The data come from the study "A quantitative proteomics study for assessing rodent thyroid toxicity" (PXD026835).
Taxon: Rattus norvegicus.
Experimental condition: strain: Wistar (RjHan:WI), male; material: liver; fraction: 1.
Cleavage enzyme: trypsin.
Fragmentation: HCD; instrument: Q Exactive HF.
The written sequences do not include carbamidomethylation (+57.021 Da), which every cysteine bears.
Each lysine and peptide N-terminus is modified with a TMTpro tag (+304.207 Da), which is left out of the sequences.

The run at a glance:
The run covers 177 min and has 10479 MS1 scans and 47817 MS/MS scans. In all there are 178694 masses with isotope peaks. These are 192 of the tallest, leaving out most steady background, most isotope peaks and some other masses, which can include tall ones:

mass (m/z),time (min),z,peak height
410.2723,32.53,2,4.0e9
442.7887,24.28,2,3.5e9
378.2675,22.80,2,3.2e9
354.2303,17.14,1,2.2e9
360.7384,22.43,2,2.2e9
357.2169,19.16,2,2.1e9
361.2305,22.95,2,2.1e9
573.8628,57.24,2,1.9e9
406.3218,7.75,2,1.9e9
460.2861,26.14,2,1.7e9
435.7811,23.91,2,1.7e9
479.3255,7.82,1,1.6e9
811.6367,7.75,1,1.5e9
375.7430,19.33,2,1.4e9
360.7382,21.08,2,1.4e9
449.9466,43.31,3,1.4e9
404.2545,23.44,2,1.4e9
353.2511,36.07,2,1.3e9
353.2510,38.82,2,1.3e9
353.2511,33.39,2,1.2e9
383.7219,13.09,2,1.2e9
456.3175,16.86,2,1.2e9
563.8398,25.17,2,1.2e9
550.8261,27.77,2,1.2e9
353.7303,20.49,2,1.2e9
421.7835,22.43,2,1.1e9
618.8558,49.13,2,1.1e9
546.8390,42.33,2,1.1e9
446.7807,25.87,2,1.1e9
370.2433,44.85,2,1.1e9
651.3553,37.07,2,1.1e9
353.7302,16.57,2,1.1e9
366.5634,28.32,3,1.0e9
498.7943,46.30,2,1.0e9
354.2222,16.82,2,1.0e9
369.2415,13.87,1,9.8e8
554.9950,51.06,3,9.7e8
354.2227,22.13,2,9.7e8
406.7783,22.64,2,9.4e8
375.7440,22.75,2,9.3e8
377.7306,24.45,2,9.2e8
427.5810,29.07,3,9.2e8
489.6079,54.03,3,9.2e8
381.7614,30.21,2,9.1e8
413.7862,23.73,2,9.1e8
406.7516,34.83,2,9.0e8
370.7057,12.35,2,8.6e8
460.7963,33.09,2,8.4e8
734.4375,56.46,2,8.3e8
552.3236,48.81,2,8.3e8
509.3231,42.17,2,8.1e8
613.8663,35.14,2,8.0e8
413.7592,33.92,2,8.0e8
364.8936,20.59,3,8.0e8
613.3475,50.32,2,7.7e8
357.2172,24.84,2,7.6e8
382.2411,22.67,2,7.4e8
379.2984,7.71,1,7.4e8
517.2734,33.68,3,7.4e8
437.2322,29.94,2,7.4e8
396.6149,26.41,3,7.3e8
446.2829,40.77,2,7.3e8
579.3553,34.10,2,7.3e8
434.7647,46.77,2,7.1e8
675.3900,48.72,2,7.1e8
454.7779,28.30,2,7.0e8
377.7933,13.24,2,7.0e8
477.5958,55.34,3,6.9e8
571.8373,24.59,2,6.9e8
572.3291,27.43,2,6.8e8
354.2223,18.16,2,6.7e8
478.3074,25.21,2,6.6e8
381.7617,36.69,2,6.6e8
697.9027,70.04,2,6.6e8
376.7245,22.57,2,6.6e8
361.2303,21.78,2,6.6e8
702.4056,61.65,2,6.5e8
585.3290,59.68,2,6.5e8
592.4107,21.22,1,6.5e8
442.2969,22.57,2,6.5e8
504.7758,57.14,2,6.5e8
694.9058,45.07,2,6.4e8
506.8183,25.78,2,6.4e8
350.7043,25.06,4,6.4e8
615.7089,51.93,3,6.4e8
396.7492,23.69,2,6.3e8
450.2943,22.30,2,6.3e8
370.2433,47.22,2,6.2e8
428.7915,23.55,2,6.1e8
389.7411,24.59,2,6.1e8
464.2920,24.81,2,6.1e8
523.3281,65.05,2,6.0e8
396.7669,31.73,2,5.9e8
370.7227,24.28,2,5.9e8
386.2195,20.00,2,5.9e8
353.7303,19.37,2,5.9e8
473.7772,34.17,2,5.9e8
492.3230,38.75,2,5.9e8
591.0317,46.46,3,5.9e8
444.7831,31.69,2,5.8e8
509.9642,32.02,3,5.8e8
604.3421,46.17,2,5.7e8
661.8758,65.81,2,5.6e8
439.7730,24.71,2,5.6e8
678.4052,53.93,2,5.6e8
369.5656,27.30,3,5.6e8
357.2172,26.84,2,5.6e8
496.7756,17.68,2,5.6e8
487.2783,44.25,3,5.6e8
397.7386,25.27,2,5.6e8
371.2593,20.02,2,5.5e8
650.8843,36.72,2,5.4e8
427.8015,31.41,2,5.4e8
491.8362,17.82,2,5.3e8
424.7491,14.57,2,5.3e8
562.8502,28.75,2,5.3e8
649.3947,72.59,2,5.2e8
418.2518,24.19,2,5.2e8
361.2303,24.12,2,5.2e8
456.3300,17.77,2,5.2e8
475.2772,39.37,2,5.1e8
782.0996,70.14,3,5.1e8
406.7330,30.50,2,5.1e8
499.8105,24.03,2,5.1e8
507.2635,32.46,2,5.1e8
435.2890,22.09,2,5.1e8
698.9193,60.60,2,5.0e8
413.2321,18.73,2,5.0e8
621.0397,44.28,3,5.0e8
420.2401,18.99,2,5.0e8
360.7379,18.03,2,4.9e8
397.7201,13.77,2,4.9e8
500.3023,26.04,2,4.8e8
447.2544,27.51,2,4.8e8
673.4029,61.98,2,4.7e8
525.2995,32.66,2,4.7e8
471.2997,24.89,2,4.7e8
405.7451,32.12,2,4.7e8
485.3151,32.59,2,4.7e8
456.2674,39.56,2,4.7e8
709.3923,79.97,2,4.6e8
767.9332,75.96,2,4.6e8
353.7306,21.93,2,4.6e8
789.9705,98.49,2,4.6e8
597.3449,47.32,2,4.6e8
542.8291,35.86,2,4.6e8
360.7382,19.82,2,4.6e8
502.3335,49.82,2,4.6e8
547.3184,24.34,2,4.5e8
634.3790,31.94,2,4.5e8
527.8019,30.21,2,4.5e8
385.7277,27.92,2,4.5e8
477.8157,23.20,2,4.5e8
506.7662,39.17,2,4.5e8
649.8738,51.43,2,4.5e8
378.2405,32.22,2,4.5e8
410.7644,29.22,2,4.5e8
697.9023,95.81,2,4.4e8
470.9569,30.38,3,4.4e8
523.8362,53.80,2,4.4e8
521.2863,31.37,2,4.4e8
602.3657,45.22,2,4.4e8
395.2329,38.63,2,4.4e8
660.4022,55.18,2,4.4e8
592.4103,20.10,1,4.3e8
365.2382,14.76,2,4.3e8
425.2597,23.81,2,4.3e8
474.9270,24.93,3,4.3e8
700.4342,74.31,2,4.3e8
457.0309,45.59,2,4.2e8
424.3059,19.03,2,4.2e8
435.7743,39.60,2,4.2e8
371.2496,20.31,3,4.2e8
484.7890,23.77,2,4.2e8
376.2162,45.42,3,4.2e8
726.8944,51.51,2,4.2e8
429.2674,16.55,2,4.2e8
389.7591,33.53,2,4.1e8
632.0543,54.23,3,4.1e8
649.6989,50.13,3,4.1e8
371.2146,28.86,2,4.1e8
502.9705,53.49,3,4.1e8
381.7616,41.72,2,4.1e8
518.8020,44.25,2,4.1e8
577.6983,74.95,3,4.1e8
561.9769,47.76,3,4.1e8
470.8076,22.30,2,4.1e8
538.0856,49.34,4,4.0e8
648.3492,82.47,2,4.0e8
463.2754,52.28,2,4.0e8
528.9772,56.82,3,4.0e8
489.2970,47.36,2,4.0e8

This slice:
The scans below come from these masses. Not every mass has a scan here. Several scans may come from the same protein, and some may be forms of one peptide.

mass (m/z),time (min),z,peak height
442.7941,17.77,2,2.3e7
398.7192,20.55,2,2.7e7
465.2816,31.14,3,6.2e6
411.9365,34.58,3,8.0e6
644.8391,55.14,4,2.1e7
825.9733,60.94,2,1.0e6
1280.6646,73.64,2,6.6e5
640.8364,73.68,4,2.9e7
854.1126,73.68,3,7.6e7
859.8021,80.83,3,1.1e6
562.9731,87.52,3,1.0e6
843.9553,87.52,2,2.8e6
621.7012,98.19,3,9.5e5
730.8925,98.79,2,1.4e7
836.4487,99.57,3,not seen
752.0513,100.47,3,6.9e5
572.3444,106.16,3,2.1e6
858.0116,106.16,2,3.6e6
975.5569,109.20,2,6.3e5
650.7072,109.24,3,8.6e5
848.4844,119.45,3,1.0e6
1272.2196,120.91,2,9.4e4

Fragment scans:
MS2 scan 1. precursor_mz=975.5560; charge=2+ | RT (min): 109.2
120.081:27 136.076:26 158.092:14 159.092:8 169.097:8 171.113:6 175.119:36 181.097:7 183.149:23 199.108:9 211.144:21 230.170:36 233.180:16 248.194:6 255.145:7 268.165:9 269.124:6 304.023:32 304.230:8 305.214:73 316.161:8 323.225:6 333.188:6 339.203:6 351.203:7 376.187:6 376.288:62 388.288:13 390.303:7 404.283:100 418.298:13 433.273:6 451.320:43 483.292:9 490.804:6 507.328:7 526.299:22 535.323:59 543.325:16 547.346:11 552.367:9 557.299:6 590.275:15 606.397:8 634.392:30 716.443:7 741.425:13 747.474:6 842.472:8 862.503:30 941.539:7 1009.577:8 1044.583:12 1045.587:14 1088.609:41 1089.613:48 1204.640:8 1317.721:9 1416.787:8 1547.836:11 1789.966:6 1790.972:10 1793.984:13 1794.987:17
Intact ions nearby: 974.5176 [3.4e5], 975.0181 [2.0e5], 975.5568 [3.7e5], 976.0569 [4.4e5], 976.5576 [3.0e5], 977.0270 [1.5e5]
Best match: VMVLDFVTPTPLGTR - 0.99
Protein: Thioredoxin reductase 1, cytoplasmic (Txnrd1, O89049)
Interpreted peaks: 175.119 y1+ +R, 333.188 y3+ +GT, 543.325 y5+ +PL, 741.425 y7+ +PT, 842.472 y8+ +T, 941.539 y9+ +V, 1088.609 y10+ +F, 404.283 b1+ +V, 535.323 b2+ +M, 634.392 b3+ +V, 747.474 b4+ +L, 862.503 b5+ +D, 1009.577 b6+ +F, 158.092 y1-NH3+, 316.161 y3-NH3+, 526.299 y5-NH3+, 376.288 a1+, 507.328 a2+, 606.397 a3+, 171.113 int(LG), 181.097 int(TP-H2O), 183.149 int(PL-CO), 199.108 int(TP), 211.144 int(PL), 268.165 int(PLG), 376.187 int(LDF), 120.081 imm F, 305.214 cleaved tag, 1089.613 y10+ isotope

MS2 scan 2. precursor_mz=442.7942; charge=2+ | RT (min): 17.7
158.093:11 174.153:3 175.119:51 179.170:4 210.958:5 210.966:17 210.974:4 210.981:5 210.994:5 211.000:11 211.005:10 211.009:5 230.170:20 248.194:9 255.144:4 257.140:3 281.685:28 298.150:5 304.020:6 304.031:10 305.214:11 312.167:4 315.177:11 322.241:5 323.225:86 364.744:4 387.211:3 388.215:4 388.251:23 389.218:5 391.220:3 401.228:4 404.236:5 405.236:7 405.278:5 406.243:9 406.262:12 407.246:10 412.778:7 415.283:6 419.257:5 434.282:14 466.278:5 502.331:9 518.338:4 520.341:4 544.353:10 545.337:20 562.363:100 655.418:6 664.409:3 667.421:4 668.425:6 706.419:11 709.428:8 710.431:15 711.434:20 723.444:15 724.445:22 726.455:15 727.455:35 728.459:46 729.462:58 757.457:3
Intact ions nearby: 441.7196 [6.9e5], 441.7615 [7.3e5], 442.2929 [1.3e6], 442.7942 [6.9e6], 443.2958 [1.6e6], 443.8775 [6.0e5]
Best match: unknown

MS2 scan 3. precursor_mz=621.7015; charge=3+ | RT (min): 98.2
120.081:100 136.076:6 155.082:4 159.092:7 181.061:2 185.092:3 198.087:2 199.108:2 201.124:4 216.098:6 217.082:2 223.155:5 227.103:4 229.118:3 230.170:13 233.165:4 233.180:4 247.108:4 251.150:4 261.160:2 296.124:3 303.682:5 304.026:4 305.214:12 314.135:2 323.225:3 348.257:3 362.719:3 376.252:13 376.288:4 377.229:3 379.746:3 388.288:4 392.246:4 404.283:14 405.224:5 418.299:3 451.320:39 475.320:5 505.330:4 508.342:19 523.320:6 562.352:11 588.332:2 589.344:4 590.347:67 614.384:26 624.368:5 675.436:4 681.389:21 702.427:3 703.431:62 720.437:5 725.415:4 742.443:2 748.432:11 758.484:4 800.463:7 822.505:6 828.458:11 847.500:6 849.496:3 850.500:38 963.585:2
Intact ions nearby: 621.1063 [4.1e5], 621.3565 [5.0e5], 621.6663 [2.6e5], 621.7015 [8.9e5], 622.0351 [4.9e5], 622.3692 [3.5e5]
Best match: VADIFLASQYK - 0.99
Protein: Phospholipase B-like 1 (Plbd1, Q5U2V4)
Interpreted peaks: 451.320 y1+ +K, 614.384 y2+ +Y, 742.443 y3+ +Q, 404.283 b1+ +V, 475.320 b2+ +A, 590.347 b3+ +D, 703.431 b4+ +I, 850.500 b5+ +F, 963.585 b6+ +L, 725.415 y3-NH3+, 376.288 a1+, 562.352 a3+, 675.436 a4+, 822.505 a5+, 198.087 int(SQ-H2O), 201.124 int(DI-CO), 216.098 int(SQ), 229.118 int(DI), 233.165 int(IF-CO), 261.160 int(IF), 120.081 imm F, 136.076 imm Y, 305.214 cleaved tag
Looks chimeric with: AFTGFIVEADTPGIHIGK [z=4] - 508.342 y2+, 523.320 b2+, 624.368 b3+, 681.389 b4+, 758.484 y4+, 828.458 b5+

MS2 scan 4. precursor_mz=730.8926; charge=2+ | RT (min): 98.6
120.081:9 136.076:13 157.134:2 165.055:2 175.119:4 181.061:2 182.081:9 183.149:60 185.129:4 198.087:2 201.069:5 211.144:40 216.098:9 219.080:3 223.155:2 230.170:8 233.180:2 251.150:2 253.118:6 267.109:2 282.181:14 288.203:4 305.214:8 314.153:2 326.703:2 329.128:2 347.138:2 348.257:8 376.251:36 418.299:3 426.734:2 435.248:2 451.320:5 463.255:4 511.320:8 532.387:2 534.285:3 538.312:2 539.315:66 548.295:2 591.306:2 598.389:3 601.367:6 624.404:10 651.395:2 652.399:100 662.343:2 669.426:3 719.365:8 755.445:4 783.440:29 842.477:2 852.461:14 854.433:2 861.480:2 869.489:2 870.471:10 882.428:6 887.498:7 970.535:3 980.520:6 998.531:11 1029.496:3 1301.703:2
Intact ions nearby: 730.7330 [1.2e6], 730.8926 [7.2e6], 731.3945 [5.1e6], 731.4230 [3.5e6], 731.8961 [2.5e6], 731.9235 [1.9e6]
Best match: AYLMSQPLAY - 0.99
Protein: a variant or close relative of Betaine--homocysteine S-methyltransferase 1 (Bhmt, O09171)
Interpreted peaks: 182.081 y1+ +Y, 253.118 y2+ +A, 463.255 y4+ +PL, 376.251 b1+ +A, 539.315 b2+ +Y, 652.399 b3+ +L, 783.440 b4+ +M, 870.471 b5+ +S, 998.531 b6+ +Q, 852.461 b5-H2O+, 980.520 b6-H2O+, 348.257 a1+, 511.320 a2+, 624.404 a3+, 755.445 a4+, 842.477 a5+, 970.535 a6+, 157.134 int(LA-CO), 183.149 int(PL-CO), 185.129 int(LA), 198.087 int(SQ-H2O), 201.069 int(MS-H2O), 211.144 int(PL), 216.098 int(SQ), 219.080 int(MS), 282.181 int(PLA), 329.128 int(MSQ-H2O), 347.138 int(MSQ), 136.076 imm Y, 305.214 cleaved tag

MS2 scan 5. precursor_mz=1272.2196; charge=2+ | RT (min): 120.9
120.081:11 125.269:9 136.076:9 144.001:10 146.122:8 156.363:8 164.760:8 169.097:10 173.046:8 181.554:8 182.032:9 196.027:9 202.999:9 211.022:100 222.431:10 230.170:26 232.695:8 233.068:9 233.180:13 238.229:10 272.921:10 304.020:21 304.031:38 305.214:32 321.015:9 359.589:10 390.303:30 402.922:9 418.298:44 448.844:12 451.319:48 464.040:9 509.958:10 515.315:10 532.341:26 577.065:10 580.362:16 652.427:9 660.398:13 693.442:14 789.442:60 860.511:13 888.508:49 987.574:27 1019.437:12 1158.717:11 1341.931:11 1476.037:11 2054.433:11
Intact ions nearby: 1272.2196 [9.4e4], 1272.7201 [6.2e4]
Best match: LNAGEVVIGDGGFVFALEK - 0.99
Protein: Betaine--homocysteine S-methyltransferase 1 (Bhmt, O09171)
Interpreted peaks: 451.319 y1+ +K, 580.362 y2+ +E, 693.442 y3+ +L, 418.298 b1+ +L, 532.341 b2+ +N, 660.398 b4+ +AG, 789.442 b5+ +E, 888.508 b6+ +V, 987.574 b7+ +V, 515.315 b2-NH3+, 390.303 a1+, 860.511 a6+, 120.081 imm F, 305.214 cleaved tag

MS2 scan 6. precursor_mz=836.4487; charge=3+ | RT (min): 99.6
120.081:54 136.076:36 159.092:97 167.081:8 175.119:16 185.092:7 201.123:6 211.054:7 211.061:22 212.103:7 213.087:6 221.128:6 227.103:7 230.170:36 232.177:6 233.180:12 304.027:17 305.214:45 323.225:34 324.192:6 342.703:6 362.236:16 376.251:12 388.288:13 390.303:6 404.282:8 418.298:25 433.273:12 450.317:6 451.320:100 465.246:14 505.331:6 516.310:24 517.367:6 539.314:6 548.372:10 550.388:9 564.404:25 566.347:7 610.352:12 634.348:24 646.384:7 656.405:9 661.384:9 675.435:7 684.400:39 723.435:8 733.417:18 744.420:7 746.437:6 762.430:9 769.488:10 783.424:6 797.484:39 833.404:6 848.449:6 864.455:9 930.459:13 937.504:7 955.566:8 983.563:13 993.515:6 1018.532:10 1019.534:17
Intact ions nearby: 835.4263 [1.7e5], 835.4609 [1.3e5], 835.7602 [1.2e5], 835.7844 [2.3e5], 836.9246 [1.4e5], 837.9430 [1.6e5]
Best match: AYAISGPTVQNGLPPFNWNR as its M+1 isotope - 0.35 / anything else - 0.65
Protein: Phospholipase B-like 1 (Plbd1, Q5U2V4), if the peptide is right
Interpreted peaks: 175.119 y1+ +R, 833.404 y6+, 930.459 y7+ +P, 376.251 b1+ +A, 539.314 b2+ +Y, 610.352 b3+ +A, 723.435 b4+ +I, 120.081 imm F, 136.076 imm Y, 159.092 imm W, 305.214 cleaved tag

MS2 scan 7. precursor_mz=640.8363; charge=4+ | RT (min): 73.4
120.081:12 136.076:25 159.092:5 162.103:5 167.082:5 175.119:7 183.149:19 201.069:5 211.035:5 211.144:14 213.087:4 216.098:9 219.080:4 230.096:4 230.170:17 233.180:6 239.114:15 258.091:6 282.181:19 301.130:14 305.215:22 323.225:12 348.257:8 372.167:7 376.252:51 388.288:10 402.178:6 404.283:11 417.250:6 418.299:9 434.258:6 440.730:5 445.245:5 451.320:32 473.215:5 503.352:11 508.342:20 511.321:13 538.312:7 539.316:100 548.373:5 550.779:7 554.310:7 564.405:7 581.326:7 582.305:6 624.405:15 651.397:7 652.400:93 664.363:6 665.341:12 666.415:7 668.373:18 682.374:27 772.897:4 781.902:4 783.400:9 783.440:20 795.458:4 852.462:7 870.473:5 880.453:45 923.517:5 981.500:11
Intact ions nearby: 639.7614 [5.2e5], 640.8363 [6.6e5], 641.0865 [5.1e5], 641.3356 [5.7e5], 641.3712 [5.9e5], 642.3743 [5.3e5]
Against scan 4, this peptide measures about 1099.55 Da heavier. Recurring here: that scan's b1+, b2+, b3+, b4+ and b5+.
Best match: AYLMSQPLAYHTPDCGK - 0.99
Protein: a variant or close relative of Betaine--homocysteine S-methyltransferase 1 (Bhmt, O09171)
Interpreted peaks: 451.320 y1+ +K, 508.342 y2+ +G, 668.373 y3+ +C, 783.400 y4+ +D, 880.453 y5+ +P, 440.730 y5++, 981.500 y6+ +T, 781.902 y11++, 376.252 b1+ +A, 539.316 b2+ +Y, 652.400 b3+ +L, 783.440 b4+ +M, 870.473 b5+ +S, 550.779 y7-H2O++, 772.897 y11-H2O++, 852.462 b5-H2O+, 348.257 a1+, 511.321 a2+, 624.405 a3+, 183.149 int(PL-CO), 201.069 int(MS-H2O), 211.144 int(PL), 213.087 int(PD), 216.098 int(SQ), 219.080 int(MS), 239.114 int(HT), 282.181 int(PLA), 301.130 int(YH), 372.167 int(AYH), 402.178 int(YHT), 445.245 int(PLAY), 473.215 int(AYHT), 582.305 int(PLAYH), 136.076 imm Y, 305.215 cleaved tag

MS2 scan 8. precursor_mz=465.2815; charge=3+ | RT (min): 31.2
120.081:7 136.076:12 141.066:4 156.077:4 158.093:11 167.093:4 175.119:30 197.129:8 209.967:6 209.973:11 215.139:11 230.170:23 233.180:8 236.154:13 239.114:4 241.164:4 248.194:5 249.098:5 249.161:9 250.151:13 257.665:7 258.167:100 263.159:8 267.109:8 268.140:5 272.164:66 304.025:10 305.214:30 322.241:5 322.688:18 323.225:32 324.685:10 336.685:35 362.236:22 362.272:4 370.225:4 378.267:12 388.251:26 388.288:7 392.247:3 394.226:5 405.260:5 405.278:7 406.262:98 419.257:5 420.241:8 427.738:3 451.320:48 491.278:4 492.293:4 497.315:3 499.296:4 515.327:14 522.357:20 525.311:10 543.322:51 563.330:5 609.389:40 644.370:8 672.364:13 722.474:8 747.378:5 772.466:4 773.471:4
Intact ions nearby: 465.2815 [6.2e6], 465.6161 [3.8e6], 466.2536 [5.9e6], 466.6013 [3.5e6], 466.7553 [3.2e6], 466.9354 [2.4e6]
Best match: THEISAK - 0.99
Protein: Heat shock protein 105 kDa (Hsph1, Q66HA8)
Interpreted peaks: 451.320 y1+ +K, 522.357 y2+ +A, 609.389 y3+ +S, 722.474 y4+ +I, 406.262 b1+ +T, 543.322 b2+ +H, 272.164 b2++, 672.364 b3+ +E, 336.685 b3++, 525.311 b2-H2O+, 263.159 b2-H2O++, 427.738 b5-H2O++, 378.267 a1+, 515.327 a2+, 644.370 a3+, 239.114 int(HE-CO), 249.098 int(HE-H2O), 267.109 int(HE), 305.214 cleaved tag

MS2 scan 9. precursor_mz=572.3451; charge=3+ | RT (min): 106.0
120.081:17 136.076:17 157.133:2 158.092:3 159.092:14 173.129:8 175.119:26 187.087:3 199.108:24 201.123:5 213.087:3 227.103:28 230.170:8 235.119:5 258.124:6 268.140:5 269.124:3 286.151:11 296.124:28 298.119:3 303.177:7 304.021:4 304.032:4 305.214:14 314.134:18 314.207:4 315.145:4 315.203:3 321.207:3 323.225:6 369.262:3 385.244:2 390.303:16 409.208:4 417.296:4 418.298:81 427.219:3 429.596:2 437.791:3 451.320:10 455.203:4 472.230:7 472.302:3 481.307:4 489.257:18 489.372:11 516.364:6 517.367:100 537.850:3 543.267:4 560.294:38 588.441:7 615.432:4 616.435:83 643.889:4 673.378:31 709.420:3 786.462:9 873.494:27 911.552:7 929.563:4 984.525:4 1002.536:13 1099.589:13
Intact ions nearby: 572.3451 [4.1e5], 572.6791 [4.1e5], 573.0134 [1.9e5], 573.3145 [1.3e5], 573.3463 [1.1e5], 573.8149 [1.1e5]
Best match: LVVPESLLAWQR - 0.99
Protein: Phospholipase B-like 1 (Plbd1, Q5U2V4)
Interpreted peaks: 175.119 y1+ +R, 303.177 y2+ +Q, 489.257 y3+ +W, 560.294 y4+ +A, 673.378 y5+ +L, 786.462 y6+ +L, 873.494 y7+ +S, 1002.536 y8+ +E, 1099.589 y9+ +P, 418.298 b1+ +L, 517.367 b2+ +V, 616.435 b3+ +V, 929.563 b6+ +PES, 158.092 y1-NH3+, 286.151 y2-NH3+, 472.230 y3-NH3+, 543.267 y4-NH3+, 984.525 y8-H2O+, 911.552 b6-H2O+, 390.303 a1+, 489.372 a2+, 588.441 a3+, 173.129 int(SL-CO), 199.108 int(PE-CO), 201.123 int(SL), 227.103 int(PE), 258.124 int(AW), 296.124 int(PES-H2O), 314.134 int(PES), 314.207 int(SLL), 315.145 int(WQ), 385.244 int(SLLA), 427.219 int(PESL), 159.092 imm W, 305.214 cleaved tag

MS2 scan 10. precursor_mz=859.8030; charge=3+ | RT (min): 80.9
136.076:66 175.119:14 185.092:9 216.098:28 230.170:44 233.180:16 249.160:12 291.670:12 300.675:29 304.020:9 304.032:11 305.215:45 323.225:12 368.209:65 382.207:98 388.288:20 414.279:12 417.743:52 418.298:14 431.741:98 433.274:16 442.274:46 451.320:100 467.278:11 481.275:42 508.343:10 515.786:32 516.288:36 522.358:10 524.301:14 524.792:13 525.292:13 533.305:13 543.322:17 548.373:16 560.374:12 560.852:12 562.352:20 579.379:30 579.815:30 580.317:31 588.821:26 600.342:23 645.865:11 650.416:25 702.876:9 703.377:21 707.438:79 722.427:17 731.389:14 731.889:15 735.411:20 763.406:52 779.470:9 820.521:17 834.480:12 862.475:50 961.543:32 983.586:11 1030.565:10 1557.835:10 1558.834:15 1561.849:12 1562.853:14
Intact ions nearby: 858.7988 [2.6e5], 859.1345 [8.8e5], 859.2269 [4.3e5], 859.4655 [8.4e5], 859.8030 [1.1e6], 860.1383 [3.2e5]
Best match: HTGYVVSQLDGMYLGAQK as its M+2 isotope - 0.99
Protein: Phospholipase B-like 1 (Plbd1, Q5U2V4)
Interpreted peaks: 451.320 y1+ +K, 579.379 y2+ +Q, 650.416 y3+ +A, 707.438 y4+ +G, 820.521 y5+ +L, 983.586 y6+ +Y, 442.274 b1+ +H, 543.322 b2+ +T, 600.342 b3+ +G, 300.675 b3++, 763.406 b4+ +Y, 382.207 b4++, 862.475 b5+ +V, 431.741 b5++, 961.543 b6+ +V, 481.275 b6++, 524.792 b7++ +S, 588.821 b8++ +Q, 702.876 b10++ +LD, 731.389 b11++ +G, 562.352 y2-NH3+, 291.670 b3-H2O++, 1030.565 b7-H2O+, 515.786 b7-H2O++, 579.815 b8-H2O++, 414.279 a1+, 735.411 a4+, 834.480 a5+, 216.098 int(SQ), 136.076 imm Y, 305.215 cleaved tag, 516.288 b7-H2O++ isotope, 525.292 b7++ isotope, 580.317 b8-H2O++ isotope, 703.377 b10++ isotope, 731.889 b11++ isotope

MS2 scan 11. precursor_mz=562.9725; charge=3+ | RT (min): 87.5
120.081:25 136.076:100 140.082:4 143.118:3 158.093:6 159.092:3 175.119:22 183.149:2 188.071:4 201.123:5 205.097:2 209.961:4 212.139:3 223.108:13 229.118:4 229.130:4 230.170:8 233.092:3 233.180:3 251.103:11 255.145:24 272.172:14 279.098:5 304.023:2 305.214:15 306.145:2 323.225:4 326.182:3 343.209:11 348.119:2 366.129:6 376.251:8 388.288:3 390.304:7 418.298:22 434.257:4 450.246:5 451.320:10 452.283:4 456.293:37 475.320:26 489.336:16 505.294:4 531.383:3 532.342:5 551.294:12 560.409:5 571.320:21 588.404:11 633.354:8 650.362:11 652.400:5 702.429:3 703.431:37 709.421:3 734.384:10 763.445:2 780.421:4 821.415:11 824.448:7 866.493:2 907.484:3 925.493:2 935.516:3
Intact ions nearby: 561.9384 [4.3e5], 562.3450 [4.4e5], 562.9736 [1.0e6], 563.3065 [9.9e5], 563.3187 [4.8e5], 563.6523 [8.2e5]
Best match: LGLDYSYDLAPR - 0.99
Protein: Phospholipase B-like 1 (Plbd1, Q5U2V4)
Interpreted peaks: 175.119 y1+ +R, 272.172 y2+ +P, 343.209 y3+ +A, 456.293 y4+ +L, 571.320 y5+ +D, 734.384 y6+ +Y, 821.415 y7+ +S, 418.298 b1+ +L, 475.320 b2+ +G, 588.404 b3+ +L, 703.431 b4+ +D, 866.493 b5+ +Y, 158.093 y1-NH3+, 255.145 y2-NH3+, 326.182 y3-NH3+, 935.516 b6-H2O+, 390.304 a1+, 560.409 a3+, 201.123 int(LD-CO), 223.108 int(YS-CO), 229.118 int(LD), 233.092 int(YS-H2O), 251.103 int(YS), 279.098 int(DY), 348.119 int(DYS-H2O), 366.129 int(DYS), 136.076 imm Y, 305.214 cleaved tag
Looks chimeric with: ALYGDTLVTGFAR [z=3] - 450.246 y4+, 489.336 b2+, 551.294 y5+, 650.362 y6+, 652.400 b3+, 709.421 b4+, 763.445 y7+, 824.448 b5+, 925.493 b6+

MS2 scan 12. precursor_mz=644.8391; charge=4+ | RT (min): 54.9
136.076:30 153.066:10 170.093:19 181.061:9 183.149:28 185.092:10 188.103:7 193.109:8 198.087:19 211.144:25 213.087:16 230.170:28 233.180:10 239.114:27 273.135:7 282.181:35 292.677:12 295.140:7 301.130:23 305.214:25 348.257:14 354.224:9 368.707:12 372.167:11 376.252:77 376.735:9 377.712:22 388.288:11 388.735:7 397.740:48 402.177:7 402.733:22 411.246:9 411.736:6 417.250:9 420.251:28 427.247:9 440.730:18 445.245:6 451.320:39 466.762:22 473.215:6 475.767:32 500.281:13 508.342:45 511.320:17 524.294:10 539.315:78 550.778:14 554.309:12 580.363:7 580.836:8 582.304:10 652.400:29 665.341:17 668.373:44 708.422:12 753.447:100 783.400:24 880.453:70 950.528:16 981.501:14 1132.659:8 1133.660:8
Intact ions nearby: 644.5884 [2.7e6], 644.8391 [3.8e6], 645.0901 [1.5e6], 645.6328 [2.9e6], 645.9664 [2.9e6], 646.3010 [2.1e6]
Relative to scan 7, this peptide measures about 16.01 Da heavier. Shared peaks include scan 7's b3+, y1+, y2+, y3+, y4+, y5+, y5++ and y6+.
Best match: AYLM(+15.99)SQPLAYHTPDCGK - 0.90
Protein: a variant or close relative of Betaine--homocysteine S-methyltransferase 1 (Bhmt, O09171)
Interpreted peaks: 451.320 y1+ +K, 508.342 y2+ +G, 668.373 y3+ +C, 783.400 y4+ +D, 880.453 y5+ +P, 440.730 y5++, 981.501 y6+ +T, 376.252 b1+ +A, 539.315 b2+ +Y, 652.400 b3+ +L, 550.778 y7-H2O++, 950.528 b6-CH4SO+, 348.257 a1+, 511.320 a2+, 282.181 int(PLA), 372.167 int(AYH), 402.177 int(YHT), 445.245 int(PLAY), 473.215 int(AYHT), 582.304 int(PLAYH), 136.076 imm Y, 305.214 cleaved tag

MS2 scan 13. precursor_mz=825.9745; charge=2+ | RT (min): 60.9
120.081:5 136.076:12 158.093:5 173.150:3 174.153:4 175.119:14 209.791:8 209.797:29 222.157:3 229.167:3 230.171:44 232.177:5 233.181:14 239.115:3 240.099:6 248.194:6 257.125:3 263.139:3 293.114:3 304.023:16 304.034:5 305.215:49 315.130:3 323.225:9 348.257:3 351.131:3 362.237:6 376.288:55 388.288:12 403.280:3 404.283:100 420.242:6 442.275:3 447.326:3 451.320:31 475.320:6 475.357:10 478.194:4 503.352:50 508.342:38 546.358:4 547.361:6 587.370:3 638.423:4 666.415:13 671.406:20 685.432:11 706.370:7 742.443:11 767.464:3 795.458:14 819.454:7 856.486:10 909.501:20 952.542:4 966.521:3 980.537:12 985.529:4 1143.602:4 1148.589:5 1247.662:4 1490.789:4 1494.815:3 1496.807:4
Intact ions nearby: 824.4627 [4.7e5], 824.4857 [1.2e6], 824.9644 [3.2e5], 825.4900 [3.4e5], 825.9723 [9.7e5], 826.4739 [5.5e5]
Best match: VVYENAYGK - 0.99
Protein: Thioredoxin reductase 1, cytoplasmic (Txnrd1, O89049)
Interpreted peaks: 451.320 y1+ +K, 508.342 y2+ +G, 671.406 y3+ +Y, 742.443 y4+ +A, 856.486 y5+ +N, 985.529 y6+ +E, 1148.589 y7+ +Y, 1247.662 y8+ +V, 404.283 b1+ +V, 503.352 b2+ +V, 666.415 b3+ +Y, 795.458 b4+ +E, 909.501 b5+ +N, 980.537 b6+ +A, 1143.602 b7+ +Y, 376.288 a1+, 475.357 a2+, 638.423 a3+, 767.464 a4+, 952.542 a6+, 263.139 int(VY), 293.114 int(YE), 315.130 int(ENA), 478.194 int(YENA), 136.076 imm Y, 305.215 cleaved tag

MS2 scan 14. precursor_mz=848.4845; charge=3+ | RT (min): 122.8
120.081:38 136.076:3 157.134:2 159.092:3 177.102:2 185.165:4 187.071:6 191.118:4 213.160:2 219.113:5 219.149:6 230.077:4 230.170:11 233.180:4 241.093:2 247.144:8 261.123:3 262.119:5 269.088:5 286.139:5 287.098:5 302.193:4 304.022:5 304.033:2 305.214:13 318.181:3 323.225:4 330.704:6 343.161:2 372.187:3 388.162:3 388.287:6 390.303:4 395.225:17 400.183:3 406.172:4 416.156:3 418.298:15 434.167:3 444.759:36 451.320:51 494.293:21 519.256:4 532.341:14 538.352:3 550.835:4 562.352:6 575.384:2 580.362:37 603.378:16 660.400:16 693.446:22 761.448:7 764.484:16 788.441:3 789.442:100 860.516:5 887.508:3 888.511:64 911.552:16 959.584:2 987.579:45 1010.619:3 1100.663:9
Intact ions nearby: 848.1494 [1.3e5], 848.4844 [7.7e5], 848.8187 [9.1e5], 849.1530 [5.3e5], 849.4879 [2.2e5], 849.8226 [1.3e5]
The same neutral mass as scan 5, in a different charge state, but 2 min later. Shared peaks include that scan's b2+, b4+, b5+, b6+, b7+, y1+, y2+ and y3+.
Best match: LNAGEVVIGDGGFVFALEK - 0.99
Protein: Betaine--homocysteine S-methyltransferase 1 (Bhmt, O09171)
Interpreted peaks: 451.320 y1+ +K, 580.362 y2+ +E, 693.446 y3+ +L, 764.484 y4+ +A, 911.552 y5+ +F, 1010.619 y6+ +V, 418.298 b1+ +L, 532.341 b2+ +N, 603.378 b3+ +A, 660.400 b4+ +G, 789.442 b5+ +E, 888.511 b6+ +V, 987.579 b7+ +V, 1100.663 b8+ +I, 562.352 y2-H2O+, 390.303 a1+, 575.384 a3+, 761.448 a5+, 860.516 a6+, 959.584 a7+, 185.165 int(VI-CO), 187.071 int(GE), 191.118 int(FA-CO), 213.160 int(VI), 219.113 int(FA), 219.149 int(FV-CO), 230.077 int(GDG), 247.144 int(FV), 262.119 int(GGF), 286.139 int(GEV), 287.098 int(GDGG), 318.181 int(VFA), 343.161 int(IGDG), 120.081 imm F, 305.214 cleaved tag

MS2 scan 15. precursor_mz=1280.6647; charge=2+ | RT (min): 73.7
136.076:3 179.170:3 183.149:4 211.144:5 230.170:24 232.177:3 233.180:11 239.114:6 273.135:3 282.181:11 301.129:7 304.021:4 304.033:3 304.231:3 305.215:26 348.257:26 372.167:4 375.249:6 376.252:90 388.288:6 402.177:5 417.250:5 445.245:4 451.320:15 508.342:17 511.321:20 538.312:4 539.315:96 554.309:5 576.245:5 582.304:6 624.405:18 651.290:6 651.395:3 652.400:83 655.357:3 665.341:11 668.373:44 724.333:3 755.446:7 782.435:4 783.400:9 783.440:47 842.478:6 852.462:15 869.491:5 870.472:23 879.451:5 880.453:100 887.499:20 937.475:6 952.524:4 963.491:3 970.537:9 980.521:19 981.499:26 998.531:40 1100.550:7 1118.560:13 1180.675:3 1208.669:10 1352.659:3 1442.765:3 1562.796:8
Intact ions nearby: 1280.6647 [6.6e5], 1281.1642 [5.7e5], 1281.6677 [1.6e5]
The same neutral mass as scan 7, in a different charge state and at about the same time. The peaks in common include scan 7's b4+, b5+, y1+, y2+, y3+, y4+, y5+ and y6+.
Best match: AYLMSQPLAYHTPDCGK - 0.99
Protein: a variant or close relative of Betaine--homocysteine S-methyltransferase 1 (Bhmt, O09171)
Interpreted peaks: 451.320 y1+ +K, 508.342 y2+ +G, 668.373 y3+ +C, 783.400 y4+ +D, 880.453 y5+ +P, 981.499 y6+ +T, 1118.560 y7+ +H, 1352.659 y9+ +AY, 1562.796 y11+ +PL, 376.252 b1+ +A, 539.315 b2+ +Y, 652.400 b3+ +L, 783.440 b4+ +M, 870.472 b5+ +S, 998.531 b6+ +Q, 1208.669 b8+ +PL, 1442.765 b10+ +AY, 963.491 y6-H2O+, 1100.550 y7-H2O+, 852.462 b5-H2O+, 980.521 b6-H2O+, 348.257 a1+, 511.321 a2+, 624.405 a3+, 755.446 a4+, 842.478 a5+, 970.537 a6+, 1180.675 a8+, 183.149 int(PL-CO), 211.144 int(PL), 239.114 int(HT), 273.135 int(YH-CO), 282.181 int(PLA), 301.129 int(YH), 372.167 int(AYH), 402.177 int(YHT), 445.245 int(PLAY), 582.304 int(PLAYH), 136.076 imm Y, 305.215 cleaved tag

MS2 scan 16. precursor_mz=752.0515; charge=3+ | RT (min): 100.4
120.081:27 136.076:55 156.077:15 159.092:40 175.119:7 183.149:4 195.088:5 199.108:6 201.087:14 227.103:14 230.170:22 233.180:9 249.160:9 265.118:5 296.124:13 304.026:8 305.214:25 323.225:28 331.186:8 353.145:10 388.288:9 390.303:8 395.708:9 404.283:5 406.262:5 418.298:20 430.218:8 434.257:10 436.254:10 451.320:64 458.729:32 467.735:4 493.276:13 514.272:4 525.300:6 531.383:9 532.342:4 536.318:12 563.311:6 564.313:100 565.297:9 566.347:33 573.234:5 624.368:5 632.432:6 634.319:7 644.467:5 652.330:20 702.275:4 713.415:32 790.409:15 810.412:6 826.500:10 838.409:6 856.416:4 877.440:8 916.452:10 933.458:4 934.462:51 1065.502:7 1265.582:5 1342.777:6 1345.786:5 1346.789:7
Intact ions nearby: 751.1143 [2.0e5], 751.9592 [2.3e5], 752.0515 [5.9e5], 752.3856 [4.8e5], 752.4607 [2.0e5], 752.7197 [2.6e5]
Best match: MGAPESGMAEYLFDK - 0.99
Protein: Ferritin heavy chain (Fth1, P19132)
Interpreted peaks: 451.320 y1+ +K, 566.347 y2+ +D, 713.415 y3+ +F, 826.500 y4+ +L, 436.254 b1+ +M, 493.276 b2+ +G, 564.313 b3+ +A, 790.409 b5+ +PE, 877.440 b6+ +S, 934.462 b7+ +G, 1065.502 b8+ +M, 1265.582 b10+ +AE, 652.330 y8-NH3++, 916.452 b7-H2O+, 536.318 a3+, 199.108 int(PE-CO), 201.087 int(AE), 227.103 int(PE), 573.234 int(PESGMA), 120.081 imm F, 136.076 imm Y, 305.214 cleaved tag

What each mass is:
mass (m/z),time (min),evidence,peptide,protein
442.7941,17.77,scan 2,unknown,-
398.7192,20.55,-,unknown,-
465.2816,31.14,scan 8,THEISAK,Hsph1
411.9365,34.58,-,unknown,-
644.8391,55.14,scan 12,AYLM(+15.99)SQPLAYHTPDCGK,a variant or close relative of Bhmt
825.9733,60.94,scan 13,VVYENAYGK,Txnrd1
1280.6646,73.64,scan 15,AYLMSQPLAYHTPDCGK,a variant or close relative of Bhmt
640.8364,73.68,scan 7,AYLMSQPLAYHTPDCGK,a variant or close relative of Bhmt
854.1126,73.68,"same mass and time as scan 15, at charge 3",AYLMSQPLAYHTPDCGK,a variant or close relative of Bhmt
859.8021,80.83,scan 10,HTGYVVSQLDGMYLGAQK as its M+2 isotope,Plbd1
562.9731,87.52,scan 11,LGLDYSYDLAPR,Plbd1
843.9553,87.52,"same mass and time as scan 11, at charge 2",LGLDYSYDLAPR,Plbd1
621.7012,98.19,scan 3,VADIFLASQYK,Plbd1
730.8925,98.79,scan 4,AYLMSQPLAY,a variant or close relative of Bhmt
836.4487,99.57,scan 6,AYAISGPTVQNGLPPFNWNR as its M+1 isotope (only a guess),"Plbd1, if the peptide is right"
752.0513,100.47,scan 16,MGAPESGMAEYLFDK,Fth1
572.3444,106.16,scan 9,LVVPESLLAWQR,Plbd1
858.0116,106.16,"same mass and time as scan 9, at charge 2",LVVPESLLAWQR,Plbd1
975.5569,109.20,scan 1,VMVLDFVTPTPLGTR,Txnrd1
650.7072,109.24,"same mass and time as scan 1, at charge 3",VMVLDFVTPTPLGTR,Txnrd1
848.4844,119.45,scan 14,LNAGEVVIGDGGFVFALEK,Bhmt
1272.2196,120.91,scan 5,LNAGEVVIGDGGFVFALEK,Bhmt

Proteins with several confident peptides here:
- Scans 1 and 13: 2 peptides of Thioredoxin reductase 1, cytoplasmic (Txnrd1, O89049). These scans cover residues 38-52 and 125-133 of its 499 residues.
- Scans 3, 9, 10 and 11: 4 peptides of Phospholipase B-like 1 (Plbd1, Q5U2V4). These scans cover residues 162-179, 315-326, 423-434 and 495-505 of its 550 residues. Scan 6 may belong here too.
- Scans 4, 5, 7, 12, 14 and 15: 3 peptides of Betaine--homocysteine S-methyltransferase 1 (Bhmt, O09171) or of its close relatives.